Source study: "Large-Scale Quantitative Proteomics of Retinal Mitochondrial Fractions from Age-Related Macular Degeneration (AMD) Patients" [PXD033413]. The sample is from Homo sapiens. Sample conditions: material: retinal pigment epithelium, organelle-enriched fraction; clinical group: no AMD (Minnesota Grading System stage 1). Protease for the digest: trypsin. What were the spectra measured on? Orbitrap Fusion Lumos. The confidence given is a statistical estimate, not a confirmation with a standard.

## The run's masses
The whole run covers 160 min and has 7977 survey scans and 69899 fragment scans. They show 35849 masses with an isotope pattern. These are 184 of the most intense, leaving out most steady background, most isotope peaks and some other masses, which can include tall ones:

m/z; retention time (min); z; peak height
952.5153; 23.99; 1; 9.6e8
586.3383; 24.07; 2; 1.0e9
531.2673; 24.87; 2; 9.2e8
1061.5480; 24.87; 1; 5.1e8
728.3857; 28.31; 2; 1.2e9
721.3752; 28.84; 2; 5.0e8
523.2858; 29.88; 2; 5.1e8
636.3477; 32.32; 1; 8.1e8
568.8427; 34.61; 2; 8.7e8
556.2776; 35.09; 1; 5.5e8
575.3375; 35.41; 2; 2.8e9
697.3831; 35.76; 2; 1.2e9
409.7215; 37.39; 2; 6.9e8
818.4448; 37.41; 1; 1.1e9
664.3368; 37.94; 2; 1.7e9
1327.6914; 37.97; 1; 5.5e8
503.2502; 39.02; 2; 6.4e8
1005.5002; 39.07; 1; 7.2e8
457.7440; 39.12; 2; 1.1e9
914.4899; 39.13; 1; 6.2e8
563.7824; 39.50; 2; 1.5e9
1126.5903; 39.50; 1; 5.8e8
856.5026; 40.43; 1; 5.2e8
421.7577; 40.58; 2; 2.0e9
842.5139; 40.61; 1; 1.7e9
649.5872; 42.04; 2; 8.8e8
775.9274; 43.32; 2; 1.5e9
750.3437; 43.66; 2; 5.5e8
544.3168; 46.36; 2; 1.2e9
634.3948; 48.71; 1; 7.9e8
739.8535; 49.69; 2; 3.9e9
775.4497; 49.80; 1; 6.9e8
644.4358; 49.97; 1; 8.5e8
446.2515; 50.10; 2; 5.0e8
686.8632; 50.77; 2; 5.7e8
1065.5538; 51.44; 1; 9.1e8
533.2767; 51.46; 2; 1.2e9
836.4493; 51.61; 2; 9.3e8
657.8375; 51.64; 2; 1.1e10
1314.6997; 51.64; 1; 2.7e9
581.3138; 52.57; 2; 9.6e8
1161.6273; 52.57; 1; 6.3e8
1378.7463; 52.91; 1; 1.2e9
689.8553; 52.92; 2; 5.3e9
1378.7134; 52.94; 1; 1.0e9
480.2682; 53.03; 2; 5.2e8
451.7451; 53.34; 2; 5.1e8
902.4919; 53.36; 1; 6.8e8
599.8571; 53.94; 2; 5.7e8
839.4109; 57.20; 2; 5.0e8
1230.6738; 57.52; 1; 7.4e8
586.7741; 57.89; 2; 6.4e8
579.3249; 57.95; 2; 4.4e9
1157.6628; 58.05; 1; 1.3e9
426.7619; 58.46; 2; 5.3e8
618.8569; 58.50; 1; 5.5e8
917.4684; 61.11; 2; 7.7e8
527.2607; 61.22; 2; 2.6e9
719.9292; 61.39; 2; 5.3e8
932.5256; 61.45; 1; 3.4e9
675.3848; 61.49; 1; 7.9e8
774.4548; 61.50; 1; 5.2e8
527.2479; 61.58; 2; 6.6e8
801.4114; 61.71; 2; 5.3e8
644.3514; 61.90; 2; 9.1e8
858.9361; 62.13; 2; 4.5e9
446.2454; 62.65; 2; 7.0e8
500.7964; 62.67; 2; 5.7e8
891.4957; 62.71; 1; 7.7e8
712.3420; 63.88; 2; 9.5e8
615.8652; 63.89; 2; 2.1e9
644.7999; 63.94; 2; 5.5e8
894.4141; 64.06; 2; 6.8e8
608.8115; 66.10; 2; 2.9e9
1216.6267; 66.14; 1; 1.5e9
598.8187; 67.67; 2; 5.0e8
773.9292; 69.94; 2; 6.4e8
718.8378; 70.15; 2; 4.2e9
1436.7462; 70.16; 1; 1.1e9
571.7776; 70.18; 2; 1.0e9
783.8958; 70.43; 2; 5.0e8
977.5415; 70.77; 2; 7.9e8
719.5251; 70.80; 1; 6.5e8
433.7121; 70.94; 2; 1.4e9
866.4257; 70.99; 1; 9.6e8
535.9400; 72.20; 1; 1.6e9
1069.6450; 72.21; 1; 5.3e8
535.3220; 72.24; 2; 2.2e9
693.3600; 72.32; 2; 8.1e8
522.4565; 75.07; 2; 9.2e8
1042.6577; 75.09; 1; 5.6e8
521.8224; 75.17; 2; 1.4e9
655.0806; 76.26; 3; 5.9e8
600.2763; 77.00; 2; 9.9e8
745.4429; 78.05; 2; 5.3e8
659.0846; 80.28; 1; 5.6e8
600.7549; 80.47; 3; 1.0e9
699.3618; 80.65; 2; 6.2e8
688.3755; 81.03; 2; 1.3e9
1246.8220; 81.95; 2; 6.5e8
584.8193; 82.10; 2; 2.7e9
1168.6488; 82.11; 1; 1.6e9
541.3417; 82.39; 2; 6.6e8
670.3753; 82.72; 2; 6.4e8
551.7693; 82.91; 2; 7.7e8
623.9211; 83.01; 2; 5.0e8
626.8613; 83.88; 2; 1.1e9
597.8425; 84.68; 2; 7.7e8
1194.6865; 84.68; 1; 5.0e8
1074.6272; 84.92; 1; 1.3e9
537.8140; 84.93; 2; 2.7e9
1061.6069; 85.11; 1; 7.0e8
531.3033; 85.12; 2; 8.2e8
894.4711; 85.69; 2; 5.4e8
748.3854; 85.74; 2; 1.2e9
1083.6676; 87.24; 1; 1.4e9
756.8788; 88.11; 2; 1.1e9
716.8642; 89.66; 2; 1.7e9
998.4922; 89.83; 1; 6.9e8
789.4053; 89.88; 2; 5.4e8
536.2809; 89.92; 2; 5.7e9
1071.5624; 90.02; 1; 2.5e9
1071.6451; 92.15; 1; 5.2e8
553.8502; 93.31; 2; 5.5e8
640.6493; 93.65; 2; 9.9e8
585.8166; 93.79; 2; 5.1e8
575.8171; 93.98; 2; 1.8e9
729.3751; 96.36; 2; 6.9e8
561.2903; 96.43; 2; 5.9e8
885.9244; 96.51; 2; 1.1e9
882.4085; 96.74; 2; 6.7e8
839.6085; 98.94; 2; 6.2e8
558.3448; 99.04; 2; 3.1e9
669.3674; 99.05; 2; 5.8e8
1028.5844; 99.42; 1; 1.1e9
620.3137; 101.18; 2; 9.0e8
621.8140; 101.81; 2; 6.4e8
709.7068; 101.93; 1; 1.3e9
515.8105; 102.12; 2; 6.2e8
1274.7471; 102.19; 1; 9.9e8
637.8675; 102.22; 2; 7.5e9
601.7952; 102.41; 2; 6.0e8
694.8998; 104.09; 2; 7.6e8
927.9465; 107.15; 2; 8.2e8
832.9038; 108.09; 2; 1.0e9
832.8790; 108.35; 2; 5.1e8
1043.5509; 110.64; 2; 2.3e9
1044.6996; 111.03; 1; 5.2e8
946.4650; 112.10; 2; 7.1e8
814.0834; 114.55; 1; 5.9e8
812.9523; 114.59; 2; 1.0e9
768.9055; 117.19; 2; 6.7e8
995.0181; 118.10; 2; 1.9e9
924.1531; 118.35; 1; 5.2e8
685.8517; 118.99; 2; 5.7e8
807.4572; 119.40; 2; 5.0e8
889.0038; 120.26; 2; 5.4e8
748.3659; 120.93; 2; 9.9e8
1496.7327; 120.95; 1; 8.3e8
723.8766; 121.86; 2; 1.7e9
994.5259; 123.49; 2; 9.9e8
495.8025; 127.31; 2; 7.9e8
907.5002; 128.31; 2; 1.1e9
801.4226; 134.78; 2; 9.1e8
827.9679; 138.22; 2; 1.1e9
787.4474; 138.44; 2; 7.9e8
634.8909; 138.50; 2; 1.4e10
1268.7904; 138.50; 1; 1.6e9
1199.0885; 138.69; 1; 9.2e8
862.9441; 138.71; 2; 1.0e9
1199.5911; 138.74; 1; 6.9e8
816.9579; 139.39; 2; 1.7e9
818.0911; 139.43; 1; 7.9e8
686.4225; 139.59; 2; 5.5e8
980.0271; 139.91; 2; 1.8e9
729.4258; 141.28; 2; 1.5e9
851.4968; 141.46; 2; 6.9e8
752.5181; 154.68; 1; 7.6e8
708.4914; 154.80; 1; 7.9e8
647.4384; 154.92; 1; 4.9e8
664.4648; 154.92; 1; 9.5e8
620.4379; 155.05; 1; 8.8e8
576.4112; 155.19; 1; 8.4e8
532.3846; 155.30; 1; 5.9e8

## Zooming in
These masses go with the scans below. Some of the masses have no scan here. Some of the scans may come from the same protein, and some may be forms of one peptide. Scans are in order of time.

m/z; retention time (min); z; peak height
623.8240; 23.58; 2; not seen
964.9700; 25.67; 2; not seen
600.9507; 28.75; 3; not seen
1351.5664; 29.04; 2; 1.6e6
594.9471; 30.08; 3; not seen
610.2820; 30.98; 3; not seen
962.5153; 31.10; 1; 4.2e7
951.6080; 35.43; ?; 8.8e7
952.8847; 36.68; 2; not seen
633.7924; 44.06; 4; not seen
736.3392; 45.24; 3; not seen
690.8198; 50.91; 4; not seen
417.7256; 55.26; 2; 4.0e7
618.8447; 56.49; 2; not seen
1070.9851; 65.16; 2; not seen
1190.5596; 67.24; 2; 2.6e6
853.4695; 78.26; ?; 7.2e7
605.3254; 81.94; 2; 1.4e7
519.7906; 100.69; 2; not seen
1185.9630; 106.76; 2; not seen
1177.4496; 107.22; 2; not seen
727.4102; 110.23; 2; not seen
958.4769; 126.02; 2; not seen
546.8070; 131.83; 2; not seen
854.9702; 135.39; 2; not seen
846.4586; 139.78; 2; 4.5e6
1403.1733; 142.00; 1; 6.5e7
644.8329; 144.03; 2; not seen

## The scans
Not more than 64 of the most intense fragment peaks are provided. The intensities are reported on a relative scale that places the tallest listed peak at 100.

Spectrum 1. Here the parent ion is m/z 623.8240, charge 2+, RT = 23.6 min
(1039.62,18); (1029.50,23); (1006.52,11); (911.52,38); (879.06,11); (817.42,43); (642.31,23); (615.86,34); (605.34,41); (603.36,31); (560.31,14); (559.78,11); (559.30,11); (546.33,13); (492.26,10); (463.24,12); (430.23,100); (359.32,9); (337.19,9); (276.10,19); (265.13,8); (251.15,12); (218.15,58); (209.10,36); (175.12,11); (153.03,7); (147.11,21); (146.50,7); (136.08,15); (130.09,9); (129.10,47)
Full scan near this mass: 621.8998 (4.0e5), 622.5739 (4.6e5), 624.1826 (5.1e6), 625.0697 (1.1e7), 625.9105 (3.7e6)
Assignments:
147.11  y1 +K
218.15  y2 +A
430.23  y4 +PD
642.31  y6 +PD
559.78  y10++
492.26  b4
605.34  b5 +I
817.42  b7 +PD
1029.50  b9 +PD
129.10  y1-H2O
130.09  y1-NH3
337.19  b3-H2O
251.15  internal HI
Peptide candidates:
1. KPEHIPDPDAK	very high

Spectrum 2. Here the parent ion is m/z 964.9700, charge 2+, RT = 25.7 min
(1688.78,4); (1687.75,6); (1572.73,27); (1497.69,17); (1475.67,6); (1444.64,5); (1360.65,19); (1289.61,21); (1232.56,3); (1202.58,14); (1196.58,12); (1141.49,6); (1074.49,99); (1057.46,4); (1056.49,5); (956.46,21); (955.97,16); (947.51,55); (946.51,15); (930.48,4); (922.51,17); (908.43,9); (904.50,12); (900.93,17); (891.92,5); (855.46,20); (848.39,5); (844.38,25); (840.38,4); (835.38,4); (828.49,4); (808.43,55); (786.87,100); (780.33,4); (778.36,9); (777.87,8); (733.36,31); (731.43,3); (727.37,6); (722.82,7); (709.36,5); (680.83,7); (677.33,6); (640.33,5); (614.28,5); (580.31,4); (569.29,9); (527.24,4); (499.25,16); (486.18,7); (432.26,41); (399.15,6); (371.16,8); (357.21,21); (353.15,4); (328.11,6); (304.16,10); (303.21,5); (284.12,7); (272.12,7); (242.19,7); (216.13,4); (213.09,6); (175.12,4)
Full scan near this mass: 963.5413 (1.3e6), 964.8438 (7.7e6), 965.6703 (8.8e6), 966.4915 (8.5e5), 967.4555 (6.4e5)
Assignments: no assignments
Peptide candidates: no reliable match

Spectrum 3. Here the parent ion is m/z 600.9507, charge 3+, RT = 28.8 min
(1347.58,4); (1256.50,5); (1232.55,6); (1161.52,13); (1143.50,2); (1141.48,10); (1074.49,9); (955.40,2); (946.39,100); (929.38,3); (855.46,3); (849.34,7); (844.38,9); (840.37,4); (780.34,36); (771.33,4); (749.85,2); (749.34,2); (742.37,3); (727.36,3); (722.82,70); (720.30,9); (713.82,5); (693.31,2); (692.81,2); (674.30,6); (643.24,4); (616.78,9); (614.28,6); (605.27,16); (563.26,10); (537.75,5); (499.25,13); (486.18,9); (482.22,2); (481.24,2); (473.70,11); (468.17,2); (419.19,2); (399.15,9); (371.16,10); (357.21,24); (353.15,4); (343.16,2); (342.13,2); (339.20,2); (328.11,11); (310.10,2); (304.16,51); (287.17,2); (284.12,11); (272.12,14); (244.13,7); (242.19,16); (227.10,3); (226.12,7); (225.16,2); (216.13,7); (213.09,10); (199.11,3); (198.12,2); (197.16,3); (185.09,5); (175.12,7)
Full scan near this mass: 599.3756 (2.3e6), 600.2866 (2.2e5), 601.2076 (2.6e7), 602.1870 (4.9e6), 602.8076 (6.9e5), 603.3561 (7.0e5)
Assignments:
175.12  y1 +R
304.16  y2 +E
419.19  y3 +D
605.27  y4 +W
720.30  y5 +D
849.34  y6 +E
946.39  y7 +P
473.70  y7++
1074.49  y8 +K
537.75  y8++
1161.52  y9 +S
1232.55  y10 +A
616.78  y10++
1347.58  y11 +D
674.30  y11++
722.82  y12++ +P
482.22  y12+++
780.34  y13++ +D
844.38  y14++ +K
563.26  y14+++
242.19  b2 +IK
357.21  b3 +D
727.36  b7
855.46  b8 +K
749.34  b13++
1143.50  y9-H2O
713.82  y12-H2O++
771.33  y13-H2O++
225.16  b2-NH3
339.20  b3-H2O
185.09  internal DP-CO
198.12  internal SK-H2O
199.11  internal PE-CO
213.09  internal DP
216.13  internal SK
227.10  internal PE
244.13  internal KD
284.12  internal PDA
287.17  internal ASK
328.11  internal DPD
342.13  internal PED
371.16  internal PDAS
399.15  internal DPDA
499.25  internal PDASK
643.24  internal PEDWD
749.85  b13++ 13C
Peptide candidates:
1. IKDPDASKPEDWDER	very high

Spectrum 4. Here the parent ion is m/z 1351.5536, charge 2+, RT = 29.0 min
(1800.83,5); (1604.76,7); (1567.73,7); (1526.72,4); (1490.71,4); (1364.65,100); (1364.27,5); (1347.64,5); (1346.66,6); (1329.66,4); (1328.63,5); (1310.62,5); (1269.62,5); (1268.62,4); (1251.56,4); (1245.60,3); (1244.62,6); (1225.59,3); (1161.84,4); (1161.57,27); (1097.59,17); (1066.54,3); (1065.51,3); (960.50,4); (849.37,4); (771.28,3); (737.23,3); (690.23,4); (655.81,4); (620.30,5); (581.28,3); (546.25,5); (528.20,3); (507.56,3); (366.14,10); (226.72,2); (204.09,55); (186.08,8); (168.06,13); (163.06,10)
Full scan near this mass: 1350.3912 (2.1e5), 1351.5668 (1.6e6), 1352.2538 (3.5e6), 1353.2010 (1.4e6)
Assignments:
546.25  y4
960.50  y8
168.06  HexNAc-2H2O oxonium
186.08  HexNAc-H2O oxonium
204.09  HexNAc oxonium
366.14  HexHexNAc oxonium
528.20  Hex2HexNAc oxonium
581.28  Y0++
1161.57  Y0
1364.65  Y1
1567.73  Y2
Peptide candidates:
1. N(+1540.53)STTLVMHMK	high

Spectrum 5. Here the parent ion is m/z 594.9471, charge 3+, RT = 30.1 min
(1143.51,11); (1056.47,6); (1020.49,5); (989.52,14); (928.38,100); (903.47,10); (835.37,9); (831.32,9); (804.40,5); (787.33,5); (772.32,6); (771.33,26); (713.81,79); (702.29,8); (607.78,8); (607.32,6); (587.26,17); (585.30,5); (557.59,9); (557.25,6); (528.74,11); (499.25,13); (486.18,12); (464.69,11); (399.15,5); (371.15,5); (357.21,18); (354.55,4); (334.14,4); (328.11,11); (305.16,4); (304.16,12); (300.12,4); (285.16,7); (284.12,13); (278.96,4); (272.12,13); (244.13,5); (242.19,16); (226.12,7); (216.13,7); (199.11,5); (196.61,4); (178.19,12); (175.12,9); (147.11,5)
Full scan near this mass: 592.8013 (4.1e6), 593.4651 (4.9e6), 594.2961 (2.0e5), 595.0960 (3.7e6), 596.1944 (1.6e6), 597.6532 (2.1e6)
Against scan 3, this peptide measures about 18.01 Da lighter. Shared peaks include scan 3's b2, b3, y1 and y2. Shifted by that mass, divided by the ion's charge: that scan's y4 to 587.26, y5 to 702.29, y7 to 928.38, y7++ to 464.69, y8 to 1056.47.
Assignments:
175.12  y1 +R
304.16  y2 +E
587.26  y4 +WD(-18.01)
702.29  y5 +D
928.38  y7 +PE
464.69  y7++
1056.47  y8 +K
528.74  y8++
1143.51  y9 +S
607.78  y10++ +A
713.81  y12++ +PD
771.33  y13++ +D
835.37  y14++ +K
557.25  y14+++
242.19  b2 +IK
357.21  b3 +D
216.13  internal SK
244.13  internal KD
284.12  internal PDA
328.11  internal DPD
371.15  internal PDAS
399.15  internal DPDA
499.25  internal PDASK
557.59  y14+++ 13C
Peptide candidates:
1. IKDPDASKPEDWD(-18.01)ER	high

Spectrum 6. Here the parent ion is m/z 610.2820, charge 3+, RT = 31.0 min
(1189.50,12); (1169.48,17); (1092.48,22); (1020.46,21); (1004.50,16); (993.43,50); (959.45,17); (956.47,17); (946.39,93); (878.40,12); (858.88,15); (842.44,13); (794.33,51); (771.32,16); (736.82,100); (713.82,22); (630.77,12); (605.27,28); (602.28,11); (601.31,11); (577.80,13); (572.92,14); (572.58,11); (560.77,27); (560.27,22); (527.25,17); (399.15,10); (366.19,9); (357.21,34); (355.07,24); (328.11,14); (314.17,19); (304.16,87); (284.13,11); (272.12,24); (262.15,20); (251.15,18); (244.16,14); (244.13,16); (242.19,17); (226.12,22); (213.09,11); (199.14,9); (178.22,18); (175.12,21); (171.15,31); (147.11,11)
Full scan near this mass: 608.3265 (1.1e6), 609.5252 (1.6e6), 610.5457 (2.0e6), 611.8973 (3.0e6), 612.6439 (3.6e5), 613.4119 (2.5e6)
Compared with scan 3, this peptide measures about 27.99 Da heavier. Shared peaks include that scan's b2, b3, y1, y2, y4 and y7. Shifted by that mass, divided by the ion's charge: that scan's y9 to 1189.50, y10++ to 630.77, y12++ to 736.82, y13++ to 794.33.
Assignments:
175.12  y1 +R
304.16  y2 +E
605.27  y4 +WD
946.39  y7 +PED
1189.50  y9 +S(+27.99)K
630.77  y10++ +A
736.82  y12++ +PD
794.33  y13++ +D
242.19  b2 +IK
357.21  b3 +D
213.09  internal DP
244.13  internal KD
284.13  internal PDA
328.11  internal DPD
399.15  internal DPDA
527.25  internal PDAS(+27.99)K
Peptide candidates:
1. IKDPDAS(+27.99)KPEDWDER	high

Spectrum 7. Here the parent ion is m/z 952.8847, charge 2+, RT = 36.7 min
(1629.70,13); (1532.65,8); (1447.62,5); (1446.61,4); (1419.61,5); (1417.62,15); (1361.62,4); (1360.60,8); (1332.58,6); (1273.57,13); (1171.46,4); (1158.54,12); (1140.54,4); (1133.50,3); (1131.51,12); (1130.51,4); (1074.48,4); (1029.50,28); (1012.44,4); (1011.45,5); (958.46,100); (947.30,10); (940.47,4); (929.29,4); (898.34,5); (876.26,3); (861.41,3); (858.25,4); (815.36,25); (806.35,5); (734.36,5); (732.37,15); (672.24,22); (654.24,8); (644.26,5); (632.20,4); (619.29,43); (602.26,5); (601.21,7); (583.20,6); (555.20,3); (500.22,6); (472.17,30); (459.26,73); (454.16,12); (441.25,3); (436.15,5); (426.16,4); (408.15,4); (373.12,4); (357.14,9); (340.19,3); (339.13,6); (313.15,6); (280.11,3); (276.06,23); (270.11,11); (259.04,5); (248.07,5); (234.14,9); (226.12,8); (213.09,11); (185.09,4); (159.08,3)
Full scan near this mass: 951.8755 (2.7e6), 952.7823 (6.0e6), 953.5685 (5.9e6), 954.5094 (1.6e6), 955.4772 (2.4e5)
Assignments:
234.14  y2 +SK
459.26  y4 +PQ
619.29  y5 +C(+57.02)
732.37  y6 +I
861.41  y7 +E
958.46  y8 +P
1029.50  y9 +A
1158.54  y10 +E
1273.57  y11 +D
1360.60  y12 +S
1417.62  y13 +G
1532.65  y14 +D
1629.70  y15 +P
815.36  y15++
276.06  b2 +DC(+57.02)
373.12  b3 +P
632.20  b6 +DGS
876.26  b8 +DE
947.30  b9 +A
441.25  y4-H2O
602.26  y5-NH3
1140.54  y10-H2O
806.35  y15-H2O++
858.25  b8-H2O
929.29  b9-H2O
248.07  a2
185.09  internal PD-CO
213.09  internal PD
226.12  internal PQ
270.11  internal PDG
313.15  internal PQS
340.19  internal PEI
357.14  internal PDGS
472.17  internal PDGSD
500.22  internal PEIC(+57.02)
601.21  internal PDGSDE
Peptide candidates:
1. DC(+57.02)PDGSDEAPEIC(+57.02)PQSK	very high

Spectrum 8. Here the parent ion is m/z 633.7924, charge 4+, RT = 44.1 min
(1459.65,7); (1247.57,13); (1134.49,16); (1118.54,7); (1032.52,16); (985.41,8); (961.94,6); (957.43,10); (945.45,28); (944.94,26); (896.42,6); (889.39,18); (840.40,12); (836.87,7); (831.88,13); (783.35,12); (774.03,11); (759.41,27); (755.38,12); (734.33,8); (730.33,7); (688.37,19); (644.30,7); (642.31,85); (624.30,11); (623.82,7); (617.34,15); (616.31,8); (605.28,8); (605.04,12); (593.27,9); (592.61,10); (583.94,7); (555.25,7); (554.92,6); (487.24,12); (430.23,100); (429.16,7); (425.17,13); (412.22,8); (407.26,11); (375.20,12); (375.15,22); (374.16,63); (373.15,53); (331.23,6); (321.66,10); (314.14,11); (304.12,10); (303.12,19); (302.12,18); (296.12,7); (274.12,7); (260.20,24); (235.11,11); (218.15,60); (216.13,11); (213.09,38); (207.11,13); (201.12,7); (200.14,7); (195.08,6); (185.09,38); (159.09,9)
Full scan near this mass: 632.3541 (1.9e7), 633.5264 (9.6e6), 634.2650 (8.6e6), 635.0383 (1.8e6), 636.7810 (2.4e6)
Relative to scan 1, the neutral mass is about 1285.51 Da heavier. The peaks in common include that scan's y2, y4 and y6.
Assignments:
218.15  y2 +AK
430.23  y4 +PD
642.31  y6 +PD
321.66  y6++
755.38  y7 +I
1118.54  y10 +PEH
623.82  y11++ +K
831.88  y14++ +DWD
554.92  y14+++
896.42  y15++ +E
944.94  y16++ +P
774.03  y20+++
605.04  y21++++ +P
213.09  b2 +DP
314.14  b3 +T
429.16  b4 +D
644.30  b6 +SK
985.41  b9 +PED
889.39  b15++
593.27  b15+++
200.14  y2-H2O
201.12  y2-NH3
412.22  y4-H2O
624.30  y6-H2O
195.08  b2-H2O
296.12  b3-H2O
185.09  a2
216.13  internal SK
304.12  internal TDS
425.17  internal PDPD
159.09  imm(W)
555.25  y14+++ 13C
Peptide candidates:
1. DPTDSKPEDWDKPEHIPDPDAK	very high

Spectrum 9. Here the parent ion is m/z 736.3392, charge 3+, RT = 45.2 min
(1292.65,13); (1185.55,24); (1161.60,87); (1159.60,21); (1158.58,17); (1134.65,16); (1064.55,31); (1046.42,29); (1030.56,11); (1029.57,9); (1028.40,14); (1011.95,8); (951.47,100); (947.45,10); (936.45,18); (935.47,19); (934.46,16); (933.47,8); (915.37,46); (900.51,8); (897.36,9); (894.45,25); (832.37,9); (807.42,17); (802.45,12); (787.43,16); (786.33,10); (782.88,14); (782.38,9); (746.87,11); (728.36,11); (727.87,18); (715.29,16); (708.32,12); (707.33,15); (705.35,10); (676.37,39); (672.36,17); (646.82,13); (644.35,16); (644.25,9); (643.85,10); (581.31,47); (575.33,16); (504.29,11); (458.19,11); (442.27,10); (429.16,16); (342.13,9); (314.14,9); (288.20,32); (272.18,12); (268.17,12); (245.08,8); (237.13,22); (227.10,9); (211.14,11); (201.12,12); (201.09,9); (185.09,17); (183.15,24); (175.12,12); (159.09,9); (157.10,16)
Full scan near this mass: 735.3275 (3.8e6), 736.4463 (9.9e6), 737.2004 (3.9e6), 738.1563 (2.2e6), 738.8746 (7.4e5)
Assignments:
504.29  y4
575.33  y5 +A
676.37  y6 +T
807.42  y7 +M
894.45  y8 +S
951.47  y9 +G
1064.55  y10 +I
1161.60  y11 +P
581.31  y11++
1292.65  y12 +M
646.82  y12++
746.87  y14++ +AE
782.38  y15++ +A
947.45  y18++ +DSQ
707.33  y20+++ +PE
185.09  b2 +SP
314.14  b3 +E
429.16  b4 +D
644.25  b6 +SQ
715.29  b7 +A
786.33  b8 +A
915.37  b9 +E
1046.42  b10 +M
897.36  b9-H2O
1028.40  b10-H2O
157.10  a2
183.15  internal PI-CO
201.09  internal AE
211.14  internal PI
227.10  internal PE
245.08  internal ED
268.17  internal PIG
342.13  internal PED
782.88  y15++ 13C
Peptide candidates:
1. SPEDSQAAEMPIGSMTASNRK	very high

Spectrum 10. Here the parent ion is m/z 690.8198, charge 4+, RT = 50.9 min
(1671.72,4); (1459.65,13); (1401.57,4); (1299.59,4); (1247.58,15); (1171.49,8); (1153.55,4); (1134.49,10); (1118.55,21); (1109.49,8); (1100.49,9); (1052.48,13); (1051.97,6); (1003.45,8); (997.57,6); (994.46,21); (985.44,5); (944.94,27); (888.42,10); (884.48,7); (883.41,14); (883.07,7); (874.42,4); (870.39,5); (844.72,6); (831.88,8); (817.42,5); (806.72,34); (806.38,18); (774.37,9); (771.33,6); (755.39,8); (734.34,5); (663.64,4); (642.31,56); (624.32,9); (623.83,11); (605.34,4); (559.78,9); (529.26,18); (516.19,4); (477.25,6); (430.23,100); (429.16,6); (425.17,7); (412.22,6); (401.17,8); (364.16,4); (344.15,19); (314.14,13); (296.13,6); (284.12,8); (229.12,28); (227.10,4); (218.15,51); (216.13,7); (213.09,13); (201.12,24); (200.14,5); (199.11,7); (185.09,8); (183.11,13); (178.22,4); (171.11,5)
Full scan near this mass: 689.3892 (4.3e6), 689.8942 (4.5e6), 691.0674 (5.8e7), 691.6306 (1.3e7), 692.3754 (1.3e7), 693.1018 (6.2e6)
Against scan 8, the neutral mass is about 228.11 Da heavier. The peaks in common include scan 8's y2, y4, y6, y7, y10, y11++ and y16++. Shifted by that mass, divided by the ion's charge: scan 8's b15++ to 1003.45 (b17++ here).
Assignments:
218.15  y2 +AK
430.23  y4 +PD
642.31  y6 +PD
755.39  y7 +I
1118.55  y10 +PEH
559.78  y10++
623.83  y11++ +K
774.37  y13++ +WD
944.94  y16++ +PED
806.38  y21+++
844.72  y22+++ +D
883.07  y23+++ +D
229.12  b2 +ID
344.15  b3 +D
870.39  b15++
1003.45  b17++ +EH
200.14  y2-H2O
412.22  y4-H2O
201.12  a2
171.11  internal PT-CO
185.09  internal DP-CO
199.11  internal PT
213.09  internal DP
216.13  internal SK
227.10  internal PE
284.12  internal PDA
296.13  internal DPT-H2O
314.14  internal DPT
364.16  internal PEH
401.17  internal PTDS
425.17  internal PDPD
429.16  internal DDPT
477.25  internal PEHI
529.26  internal PTDSK
771.33  internal PEDWDK
806.72  y21+++ 13C
883.41  y23+++ 13C
Peptide candidates:
1. IDDPTDSKPEDWDKPEHIPDPDAK	very high

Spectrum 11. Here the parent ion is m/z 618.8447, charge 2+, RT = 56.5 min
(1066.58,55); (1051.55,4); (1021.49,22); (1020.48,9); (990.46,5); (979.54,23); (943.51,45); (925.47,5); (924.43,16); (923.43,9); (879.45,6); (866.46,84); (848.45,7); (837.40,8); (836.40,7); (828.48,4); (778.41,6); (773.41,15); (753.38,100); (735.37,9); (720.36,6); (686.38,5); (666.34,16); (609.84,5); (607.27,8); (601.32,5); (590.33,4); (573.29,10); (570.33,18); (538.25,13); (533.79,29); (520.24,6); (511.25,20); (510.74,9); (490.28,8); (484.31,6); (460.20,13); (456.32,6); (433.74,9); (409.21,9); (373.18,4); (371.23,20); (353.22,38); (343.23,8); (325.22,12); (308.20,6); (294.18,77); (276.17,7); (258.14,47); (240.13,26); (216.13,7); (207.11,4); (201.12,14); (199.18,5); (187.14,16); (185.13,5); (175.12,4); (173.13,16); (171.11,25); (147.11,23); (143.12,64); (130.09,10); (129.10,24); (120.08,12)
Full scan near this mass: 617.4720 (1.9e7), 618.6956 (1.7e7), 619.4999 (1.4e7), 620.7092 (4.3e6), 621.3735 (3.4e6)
Assignments:
147.11  y1 +K
294.18  y2 +F
409.21  y3 +D
538.25  y4 +E
666.34  y5 +K
753.38  y6 +S
866.46  y7 +I
433.74  y7++
979.54  y8 +L
490.28  y8++
1066.58  y9 +S
533.79  y9++
590.33  y10++ +L
171.11  b2 +GL
258.14  b3 +S
371.23  b4 +L
484.31  b5 +I
828.48  b8 +SKE
943.51  b9 +D
129.10  y1-H2O
130.09  y1-NH3
276.17  y2-H2O
520.24  y4-H2O
735.37  y6-H2O
848.45  y7-H2O
240.13  b3-H2O
353.22  b4-H2O
143.12  a2
343.23  a4
456.32  a5
609.84  parent-H2O++
173.13  internal LS-CO
201.12  internal LS
216.13  internal SK
460.20  internal SKED
120.08  imm(F)
Peptide candidates:
1. GLSLISKEDFK	very high

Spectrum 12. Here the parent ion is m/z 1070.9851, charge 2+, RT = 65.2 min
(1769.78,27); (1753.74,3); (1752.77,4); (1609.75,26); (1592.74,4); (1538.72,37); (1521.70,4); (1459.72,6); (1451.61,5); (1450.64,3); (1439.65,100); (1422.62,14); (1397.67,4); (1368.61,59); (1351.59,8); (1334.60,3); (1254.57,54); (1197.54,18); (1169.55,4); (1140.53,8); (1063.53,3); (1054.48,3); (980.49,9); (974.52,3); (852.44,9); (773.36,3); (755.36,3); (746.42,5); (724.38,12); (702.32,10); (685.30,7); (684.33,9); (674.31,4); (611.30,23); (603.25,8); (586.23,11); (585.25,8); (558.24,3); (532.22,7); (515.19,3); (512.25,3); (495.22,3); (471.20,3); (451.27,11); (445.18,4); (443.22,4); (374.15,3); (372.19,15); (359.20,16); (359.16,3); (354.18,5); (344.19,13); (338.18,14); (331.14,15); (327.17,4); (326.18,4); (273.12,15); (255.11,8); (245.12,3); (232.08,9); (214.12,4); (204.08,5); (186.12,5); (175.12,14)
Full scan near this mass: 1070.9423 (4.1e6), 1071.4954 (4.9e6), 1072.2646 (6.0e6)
Assignments:
175.12  y1 +R
338.18  y2 +Y
451.27  y3 +L
611.30  y4 +C(+57.02)
724.38  y5 +L
852.44  y6 +Q
980.49  y7 +Q
1140.53  y8 +C(+57.02)
1197.54  y9 +G
1254.57  y10 +G
1368.61  y11 +N
1439.65  y12 +A
1538.72  y13 +V
1609.75  y14 +A
1769.78  y15 +C(+57.02)
273.12  b3 +GTN
372.19  b4 +V
532.22  b5 +C(+57.02)
603.25  b6 +A
702.32  b7 +V
773.36  b8 +A
1351.59  y11-NH3
1422.62  y12-NH3
1521.70  y13-NH3
1592.74  y14-NH3
1752.77  y15-NH3
255.11  b3-H2O
354.18  b4-H2O
515.19  b5-NH3
585.25  b6-H2O
586.23  b6-NH3
245.12  a3
344.19  a4
186.12  internal NV-CO
204.08  internal C(+57.02)A-CO
214.12  internal NV
232.08  internal C(+57.02)A
331.14  internal VC(+57.02)A
374.15  internal NVC(+57.02)
445.18  internal NVC(+57.02)A
Peptide candidates:
1. GTNVC(+57.02)AVANGGC(+57.02)QQLC(+57.02)LYR	very high

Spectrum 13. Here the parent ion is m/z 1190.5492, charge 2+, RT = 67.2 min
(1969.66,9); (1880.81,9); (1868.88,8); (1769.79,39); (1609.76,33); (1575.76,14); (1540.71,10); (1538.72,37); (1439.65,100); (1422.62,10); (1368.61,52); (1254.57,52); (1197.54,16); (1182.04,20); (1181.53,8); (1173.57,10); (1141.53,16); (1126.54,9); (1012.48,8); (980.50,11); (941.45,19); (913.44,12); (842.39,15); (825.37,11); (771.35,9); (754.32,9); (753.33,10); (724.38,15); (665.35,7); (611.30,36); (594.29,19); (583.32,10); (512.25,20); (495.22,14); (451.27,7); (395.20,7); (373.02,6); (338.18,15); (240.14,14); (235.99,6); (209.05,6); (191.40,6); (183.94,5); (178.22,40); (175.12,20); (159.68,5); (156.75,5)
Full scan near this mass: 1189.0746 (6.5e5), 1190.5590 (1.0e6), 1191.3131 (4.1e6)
Relative to scan 12, this peptide measures about 239.13 Da heavier. The peaks in common include that scan's y5, y7, y9, y10, y11, y12, y13 and y14. Shifted by that mass: that scan's b3 to 512.25 (b5 here), b4 to 611.30 (b6 here), b5 to 771.35 (b7 here), b6 to 842.39 (b8 here), b7 to 941.45 (b9 here).
Assignments:
175.12  y1 +R
338.18  y2 +Y
451.27  y3 +L
724.38  y5 +LC(+57.02)
980.50  y7 +QQ
1197.54  y9 +GC(+57.02)
1254.57  y10 +G
1368.61  y11 +N
1439.65  y12 +A
1538.72  y13 +V
1609.76  y14 +A
1868.88  y16 +VC(+57.02)
240.14  b2 +(-17.03)-QK
512.25  b5 +GTN
611.30  b6 +V
771.35  b7 +C(+57.02)
842.39  b8 +A
941.45  b9 +V
1012.48  b10 +A
1126.54  b11 +N
1769.79  b17
1422.62  y12-NH3
495.22  b5-NH3
594.29  b6-NH3
753.33  b7-H2O
754.32  b7-NH3
825.37  b8-NH3
583.32  a6
1181.53  parent-H2O++
1182.04  parent-NH3++
Peptide candidates:
1. (-17.03)-QKGTNVC(+57.02)AVANGGC(+57.02)QQLC(+57.02)LYR	very high

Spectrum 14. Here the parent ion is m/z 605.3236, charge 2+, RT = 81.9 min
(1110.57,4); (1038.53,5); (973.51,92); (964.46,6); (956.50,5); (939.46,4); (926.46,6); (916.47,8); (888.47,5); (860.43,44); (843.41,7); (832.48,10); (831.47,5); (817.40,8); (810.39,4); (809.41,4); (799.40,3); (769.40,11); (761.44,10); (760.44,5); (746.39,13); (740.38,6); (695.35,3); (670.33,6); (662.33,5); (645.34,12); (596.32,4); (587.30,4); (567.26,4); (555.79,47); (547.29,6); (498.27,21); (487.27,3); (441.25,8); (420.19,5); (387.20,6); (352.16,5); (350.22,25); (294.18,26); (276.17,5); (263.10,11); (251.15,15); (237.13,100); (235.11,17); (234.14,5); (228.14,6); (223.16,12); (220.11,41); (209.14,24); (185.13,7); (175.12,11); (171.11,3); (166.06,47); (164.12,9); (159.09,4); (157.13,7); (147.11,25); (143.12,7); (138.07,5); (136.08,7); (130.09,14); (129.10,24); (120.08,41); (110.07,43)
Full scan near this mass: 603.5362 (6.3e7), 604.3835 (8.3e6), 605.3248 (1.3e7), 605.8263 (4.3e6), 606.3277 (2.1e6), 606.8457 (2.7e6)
Assignments:
147.11  y1 +K
294.18  y2 +F
441.25  y3 +F
498.27  y4 +G
645.34  y5 +F
746.39  y6 +T
860.43  y7 +N
973.51  y8 +L
1110.57  y9 +H
555.79  y9++
237.13  b2 +VH
350.22  b3 +L
769.40  b7
916.47  b8 +F
129.10  y1-H2O
130.09  y1-NH3
276.17  y2-H2O
843.41  y7-NH3
956.50  y8-NH3
547.29  b5-H2O
695.35  b6-NH3
209.14  a2
596.32  parent-H2O++
223.16  internal HL-CO
228.14  internal LN
251.15  internal HL
352.16  internal FGF
420.19  internal NTFG
110.07  imm(H)
120.08  imm(F)
Peptide candidates:
1. VHLNTFGFFK	very high

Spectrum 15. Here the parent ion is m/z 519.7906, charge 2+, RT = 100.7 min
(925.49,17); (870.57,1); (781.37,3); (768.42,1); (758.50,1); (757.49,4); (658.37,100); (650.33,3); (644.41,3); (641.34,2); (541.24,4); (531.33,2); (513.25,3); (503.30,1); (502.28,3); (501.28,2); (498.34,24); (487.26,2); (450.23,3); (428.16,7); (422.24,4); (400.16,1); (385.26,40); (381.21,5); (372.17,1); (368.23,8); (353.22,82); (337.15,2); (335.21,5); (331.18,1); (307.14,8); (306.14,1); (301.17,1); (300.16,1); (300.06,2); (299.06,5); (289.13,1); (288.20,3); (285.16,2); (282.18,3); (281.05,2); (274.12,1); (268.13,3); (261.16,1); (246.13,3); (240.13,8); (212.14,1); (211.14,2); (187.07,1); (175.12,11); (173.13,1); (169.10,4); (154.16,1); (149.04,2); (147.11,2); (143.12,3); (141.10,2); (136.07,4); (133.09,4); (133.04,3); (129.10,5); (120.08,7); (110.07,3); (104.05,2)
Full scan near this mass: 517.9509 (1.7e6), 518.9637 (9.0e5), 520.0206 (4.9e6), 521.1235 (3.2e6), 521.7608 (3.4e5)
Assignments:
175.12  y1 +R
288.20  y2 +L
385.26  y3 +P
498.34  y4 +I
658.37  y5 +C(+57.02)
925.49  y8 +D(-18.01)GL
268.13  b3 +LD(-18.01)G
381.21  b4 +L
541.24  b5 +C(+57.02)
368.23  y3-NH3
641.34  y5-NH3
240.13  a3
353.22  a4
513.25  a5
211.14  internal IP
246.13  internal LC(+57.02)-CO
274.12  internal LC(+57.02)
428.16  internal D(-18.01)GLC(+57.02)
133.04  imm(C(cam))
Peptide candidates:
1. LD(-18.01)GLC(+57.02)IPLR	high

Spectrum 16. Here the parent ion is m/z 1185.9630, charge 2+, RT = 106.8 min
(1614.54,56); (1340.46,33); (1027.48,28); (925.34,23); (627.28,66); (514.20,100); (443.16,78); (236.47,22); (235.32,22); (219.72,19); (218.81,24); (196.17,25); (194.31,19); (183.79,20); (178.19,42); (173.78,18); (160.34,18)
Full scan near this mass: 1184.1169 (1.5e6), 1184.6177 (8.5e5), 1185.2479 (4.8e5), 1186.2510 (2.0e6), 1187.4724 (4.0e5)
Assignments:
925.34  y8
1340.46  y12
1614.54  y14 +C(+57.02)N
Peptide candidates:
1. C(+57.02)VAEALLC(+57.02)NGQDDC(+57.02)GDSSDER	low

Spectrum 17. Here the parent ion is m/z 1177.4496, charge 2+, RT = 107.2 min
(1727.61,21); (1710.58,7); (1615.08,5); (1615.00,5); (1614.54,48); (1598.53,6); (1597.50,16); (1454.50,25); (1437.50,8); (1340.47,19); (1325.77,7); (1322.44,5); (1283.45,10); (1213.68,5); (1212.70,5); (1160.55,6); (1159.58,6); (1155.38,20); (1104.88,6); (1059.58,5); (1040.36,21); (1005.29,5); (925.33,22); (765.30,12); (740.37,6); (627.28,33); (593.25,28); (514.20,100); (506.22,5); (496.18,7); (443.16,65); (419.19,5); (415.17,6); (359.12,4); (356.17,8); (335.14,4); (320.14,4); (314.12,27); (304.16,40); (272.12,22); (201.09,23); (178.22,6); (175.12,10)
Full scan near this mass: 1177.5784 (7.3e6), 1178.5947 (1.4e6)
Assignments:
175.12  y1 +R
304.16  y2 +E
419.19  y3 +D
506.22  y4 +S
593.25  y5 +S
765.30  y7 +GD
925.33  y8 +C(+57.02)
1040.36  y9 +D
1155.38  y10 +D
1283.45  y11 +Q
1340.47  y12 +G
1454.50  y13 +N
1614.54  y14 +C(+57.02)
1727.61  y15 +L
314.12  b3 +C(+39.99)VA
443.16  b4 +E
514.20  b5 +A
627.28  b6 +L
740.37  b7 +L
1322.44  y12-H2O
1597.50  y14-NH3
1710.58  y15-NH3
496.18  b5-H2O
415.17  a4
201.09  internal AE
272.12  internal AEA
359.12  internal QDD
Peptide candidates:
1. C(+39.99)VAEALLC(+57.02)NGQDDC(+57.02)GDSSDER	moderate

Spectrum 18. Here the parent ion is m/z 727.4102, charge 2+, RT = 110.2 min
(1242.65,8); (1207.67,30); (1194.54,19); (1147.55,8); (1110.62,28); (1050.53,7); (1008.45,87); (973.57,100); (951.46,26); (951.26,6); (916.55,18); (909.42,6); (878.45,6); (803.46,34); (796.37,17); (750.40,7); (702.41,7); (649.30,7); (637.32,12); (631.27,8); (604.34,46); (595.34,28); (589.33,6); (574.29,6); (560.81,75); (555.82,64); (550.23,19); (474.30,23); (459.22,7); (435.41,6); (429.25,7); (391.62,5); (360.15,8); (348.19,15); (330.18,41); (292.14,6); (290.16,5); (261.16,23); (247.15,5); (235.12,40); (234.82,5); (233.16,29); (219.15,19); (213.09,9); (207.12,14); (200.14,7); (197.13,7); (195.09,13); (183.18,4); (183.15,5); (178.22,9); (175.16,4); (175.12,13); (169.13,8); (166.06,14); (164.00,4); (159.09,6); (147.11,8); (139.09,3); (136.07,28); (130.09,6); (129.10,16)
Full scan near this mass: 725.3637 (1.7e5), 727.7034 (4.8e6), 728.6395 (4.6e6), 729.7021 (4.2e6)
Assignments:
175.12  y1 +R
474.30  y4 +LVS
589.33  y5 +D
702.41  y6 +L
803.46  y7 +T
916.55  y8 +I
973.57  y9 +G
1110.62  y10 +H
555.82  y10++
1207.67  y11 +P
604.34  y11++
247.15  b2 +VF
595.34  y11-H2O++
219.15  a2
292.14  internal PHG
Peptide candidates:
1. VFPHGITLDLVSR	very high

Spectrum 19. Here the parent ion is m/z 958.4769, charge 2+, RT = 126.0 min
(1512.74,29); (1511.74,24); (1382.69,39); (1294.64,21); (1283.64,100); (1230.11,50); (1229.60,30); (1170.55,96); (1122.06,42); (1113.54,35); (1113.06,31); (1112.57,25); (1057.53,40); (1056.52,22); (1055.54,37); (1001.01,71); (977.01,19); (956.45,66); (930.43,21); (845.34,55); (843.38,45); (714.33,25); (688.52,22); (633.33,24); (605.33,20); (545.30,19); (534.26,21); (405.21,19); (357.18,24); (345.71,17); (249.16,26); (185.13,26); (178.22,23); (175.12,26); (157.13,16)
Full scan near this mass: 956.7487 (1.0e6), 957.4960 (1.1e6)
Assignments:
175.12  y1 +R
714.33  y6
843.38  y7 +E
956.45  y8 +L
1055.54  y9 +V
1170.55  y10 +D
1283.64  y11 +I
1382.69  y12 +V
1511.74  y13 +E
405.21  b3 +YLQ
534.26  b4 +E
633.33  b5 +V
249.16  a2
605.33  a5
357.18  internal QEV
1512.74  y13 13C
Peptide candidates:
1. YLQEVIDVLETD(-18.01)GHFR	low
2. YLQEVIDVLET(-18.01)DGHFR	very low
The site of the modification is ambiguous.

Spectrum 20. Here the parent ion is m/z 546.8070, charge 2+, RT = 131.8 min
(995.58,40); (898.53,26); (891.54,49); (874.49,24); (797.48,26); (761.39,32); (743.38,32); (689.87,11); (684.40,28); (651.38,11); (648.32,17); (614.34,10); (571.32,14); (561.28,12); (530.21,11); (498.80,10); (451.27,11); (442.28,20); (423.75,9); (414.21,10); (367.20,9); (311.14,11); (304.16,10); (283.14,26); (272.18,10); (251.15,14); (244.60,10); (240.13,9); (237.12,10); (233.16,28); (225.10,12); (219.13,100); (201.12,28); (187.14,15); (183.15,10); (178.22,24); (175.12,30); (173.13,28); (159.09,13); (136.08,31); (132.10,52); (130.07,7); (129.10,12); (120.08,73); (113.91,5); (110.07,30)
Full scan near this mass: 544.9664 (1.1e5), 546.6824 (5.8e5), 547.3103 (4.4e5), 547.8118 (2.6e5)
Assignments:
132.10  y1 +L
219.13  y2 +S
311.14  b2 +FY
561.28  b4 +LH
648.32  b5 +S
761.39  b6 +L
874.49  b7 +L
201.12  y2-H2O
651.38  y6-H2O
743.38  b6-H2O
283.14  a2
225.10  internal HS
251.15  internal LH
414.21  internal YLH
451.27  internal LHSL
110.07  imm(H)
120.08  imm(F)
136.08  imm(Y)
Peptide candidates:
1. FYLHSLLSL	very high

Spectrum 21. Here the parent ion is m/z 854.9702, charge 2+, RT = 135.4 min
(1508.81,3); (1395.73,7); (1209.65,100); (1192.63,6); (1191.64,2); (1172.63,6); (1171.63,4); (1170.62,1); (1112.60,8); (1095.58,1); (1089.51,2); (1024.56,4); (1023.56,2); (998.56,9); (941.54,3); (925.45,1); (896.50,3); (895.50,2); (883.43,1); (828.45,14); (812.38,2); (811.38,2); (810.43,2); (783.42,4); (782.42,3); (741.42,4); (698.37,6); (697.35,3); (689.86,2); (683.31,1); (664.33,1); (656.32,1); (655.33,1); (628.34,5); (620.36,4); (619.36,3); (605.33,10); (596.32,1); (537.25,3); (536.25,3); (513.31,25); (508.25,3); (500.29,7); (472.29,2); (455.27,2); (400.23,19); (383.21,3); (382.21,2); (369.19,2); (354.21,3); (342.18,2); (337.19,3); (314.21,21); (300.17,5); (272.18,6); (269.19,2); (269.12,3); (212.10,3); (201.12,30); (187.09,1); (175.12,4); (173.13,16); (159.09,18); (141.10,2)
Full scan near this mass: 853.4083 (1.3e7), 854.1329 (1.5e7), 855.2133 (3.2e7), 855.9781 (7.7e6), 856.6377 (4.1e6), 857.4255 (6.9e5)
Assignments:
175.12  y1 +R
400.23  y4 +PAG
513.31  y5 +I
628.34  y6 +D
741.42  y7 +L
828.45  y8 +S
941.54  y9 +L
998.56  y10 +G
1112.60  y11 +N
1209.65  y12 +P
605.33  y12++
1395.73  y13 +W
698.37  y13++
1508.81  y14 +L
201.12  b2 +TV
314.21  b3 +L
500.29  b4 +W
383.21  y4-NH3
1095.58  y11-NH3
1191.64  y12-H2O
1192.63  y12-NH3
596.32  y12-H2O++
689.86  y13-NH3++
173.13  a2
472.29  a4
212.10  internal PN
269.12  internal PNG
272.18  internal LW-CO
300.17  internal LW
382.21  internal PNGL
159.09  imm(W)
Peptide candidates:
1. TVLWPNGLSLDIPAGR	very high

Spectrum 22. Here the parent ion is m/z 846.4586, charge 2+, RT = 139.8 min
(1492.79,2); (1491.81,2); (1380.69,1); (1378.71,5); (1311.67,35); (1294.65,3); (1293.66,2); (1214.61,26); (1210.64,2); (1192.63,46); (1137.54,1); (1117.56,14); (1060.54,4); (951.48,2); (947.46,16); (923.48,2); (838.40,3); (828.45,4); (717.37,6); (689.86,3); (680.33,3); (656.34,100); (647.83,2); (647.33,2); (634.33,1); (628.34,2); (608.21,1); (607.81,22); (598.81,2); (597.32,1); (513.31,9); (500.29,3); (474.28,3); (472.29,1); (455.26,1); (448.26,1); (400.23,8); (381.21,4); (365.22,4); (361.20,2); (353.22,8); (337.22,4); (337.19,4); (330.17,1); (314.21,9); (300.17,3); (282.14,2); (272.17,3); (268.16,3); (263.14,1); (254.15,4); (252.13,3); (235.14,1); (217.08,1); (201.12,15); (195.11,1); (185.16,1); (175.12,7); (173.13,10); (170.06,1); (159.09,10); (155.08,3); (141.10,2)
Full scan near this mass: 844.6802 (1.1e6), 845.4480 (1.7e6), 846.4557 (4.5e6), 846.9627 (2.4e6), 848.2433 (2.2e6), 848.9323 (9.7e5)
Relative to scan 21, this peptide measures about 17.02 Da lighter. Recurring here: that scan's b2, b3, b4, y1, y4, y5, y6 and y8. Shifted by that mass, divided by the ion's charge: scan 21's y12 to 1192.63, y13 to 1378.71, y13++ to 689.86, y14 to 1491.81.
Assignments:
175.12  y1 +R
400.23  y4 +PAG
513.31  y5 +I
628.34  y6 +D
828.45  y8 +SL
1192.63  y12
1378.71  y13 +W
689.86  y13++
1491.81  y14 +L
201.12  b2 +TV
314.21  b3 +L
500.29  b4 +W
173.13  a2
472.29  a4
159.09  imm(W)
Peptide candidates:
1. TVLWPN(-17.03)GLSLDIPAGR	moderate

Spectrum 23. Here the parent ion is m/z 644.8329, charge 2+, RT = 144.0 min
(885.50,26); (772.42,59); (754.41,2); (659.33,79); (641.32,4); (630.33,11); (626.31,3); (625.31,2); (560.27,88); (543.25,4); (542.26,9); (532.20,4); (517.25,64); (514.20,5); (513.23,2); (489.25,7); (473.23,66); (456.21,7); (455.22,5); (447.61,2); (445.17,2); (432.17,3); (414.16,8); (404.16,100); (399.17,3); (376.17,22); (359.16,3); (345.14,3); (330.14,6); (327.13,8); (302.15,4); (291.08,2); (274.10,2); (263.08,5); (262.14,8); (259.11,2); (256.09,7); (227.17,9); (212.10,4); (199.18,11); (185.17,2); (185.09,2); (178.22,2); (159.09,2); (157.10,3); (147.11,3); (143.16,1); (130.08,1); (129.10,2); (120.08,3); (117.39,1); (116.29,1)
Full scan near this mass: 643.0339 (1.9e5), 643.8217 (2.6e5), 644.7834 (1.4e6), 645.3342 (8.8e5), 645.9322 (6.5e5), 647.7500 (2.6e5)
Assignments:
147.11  y1 +K
262.14  y2 +D
473.23  y4 +PN
560.27  y5 +S
659.33  y6 +V
772.42  y7 +L
885.50  y8 +L
291.08  b2 +C(+39.99)F
404.16  b3 +I
517.25  b4 +L
630.33  b5 +L
129.10  y1-H2O
130.08  y1-NH3
359.16  y3-NH3
455.22  y4-H2O
456.21  y4-NH3
542.26  y5-H2O
641.32  y6-H2O
754.41  y7-H2O
263.08  a2
376.17  a3
489.25  a4
157.10  internal SP-CO
185.09  internal SP
199.18  internal IL-CO
212.10  internal PN
227.17  internal IL
327.13  internal PND
414.16  internal SPND
120.08  imm(F)
Peptide candidates:
1. C(+39.99)FILLVSPNDK	moderate

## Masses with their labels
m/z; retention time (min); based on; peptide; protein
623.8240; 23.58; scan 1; KPEHIPDPDAK; CALR
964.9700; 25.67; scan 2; not assigned; -
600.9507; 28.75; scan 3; IKDPDASKPEDWDER; CALR
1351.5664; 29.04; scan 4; N(+1540.53)STTLVMHMK; LRP1
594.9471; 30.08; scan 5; IKDPDASKPEDWD(-18.01)ER; CALR
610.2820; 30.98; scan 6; IKDPDAS(+27.99)KPEDWDER; CALR
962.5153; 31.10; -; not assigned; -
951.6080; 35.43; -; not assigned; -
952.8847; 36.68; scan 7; DC(+57.02)PDGSDEAPEIC(+57.02)PQSK; LRP1
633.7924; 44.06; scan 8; DPTDSKPEDWDKPEHIPDPDAK; CALR
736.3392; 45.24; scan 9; SPEDSQAAEMPIGSMTASNRK; SLC39A12
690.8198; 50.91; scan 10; IDDPTDSKPEDWDKPEHIPDPDAK; CALR
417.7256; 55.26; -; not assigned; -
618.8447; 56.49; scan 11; GLSLISKEDFK; SLC39A12
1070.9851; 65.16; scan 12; GTNVC(+57.02)AVANGGC(+57.02)QQLC(+57.02)LYR; LRP1
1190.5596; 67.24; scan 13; (-17.03)-QKGTNVC(+57.02)AVANGGC(+57.02)QQLC(+57.02)LYR; LRP1
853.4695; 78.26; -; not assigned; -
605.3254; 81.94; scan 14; VHLNTFGFFK; GPR107
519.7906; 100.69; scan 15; LD(-18.01)GLC(+57.02)IPLR; LRP1
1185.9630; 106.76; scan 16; C(+57.02)VAEALLC(+57.02)NGQDDC(+57.02)GDSSDER (uncertain); LRP1, if the peptide is right
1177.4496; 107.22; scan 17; C(+39.99)VAEALLC(+57.02)NGQDDC(+57.02)GDSSDER (uncertain); LRP1, if the peptide is right
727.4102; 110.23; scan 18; VFPHGITLDLVSR; LRP1
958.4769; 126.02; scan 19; YLQEVIDVLETD(-18.01)GHFR (site uncertain); NUCB1
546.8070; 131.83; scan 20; FYLHSLLSL; SLC39A12
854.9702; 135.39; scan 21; TVLWPNGLSLDIPAGR; LRP1
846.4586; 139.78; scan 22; TVLWPN(-17.03)GLSLDIPAGR (uncertain); LRP1, if the peptide is right
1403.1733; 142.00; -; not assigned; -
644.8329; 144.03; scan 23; C(+39.99)FILLVSPNDK (uncertain); SLC39A12, if the peptide is right

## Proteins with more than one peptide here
- Scans 1, 3, 5, 6, 8 and 10: 4 peptides of Calreticulin (CALR, P27797). These scans cover residues 208-222 and 225-248 of its 417 residues.
- Scans 4, 7, 12, 13, 15, 18 and 21: 7 peptides of Prolow-density lipoprotein receptor-related protein 1 (LRP1, Q07954). These scans cover residues 52-68, 367-379, 697-712, 1071-1079, 1825-1834 and 2153-2173 of its 4544 residues. Scans 16, 17 and 22 may belong here too.
- Scans 9, 11 and 20: 3 peptides of Zinc transporter ZIP12 (SLC39A12, Q504Y0). These scans cover residues 142-150, 324-334 and 513-533 of its 691 residues. Scan 23 may belong here too.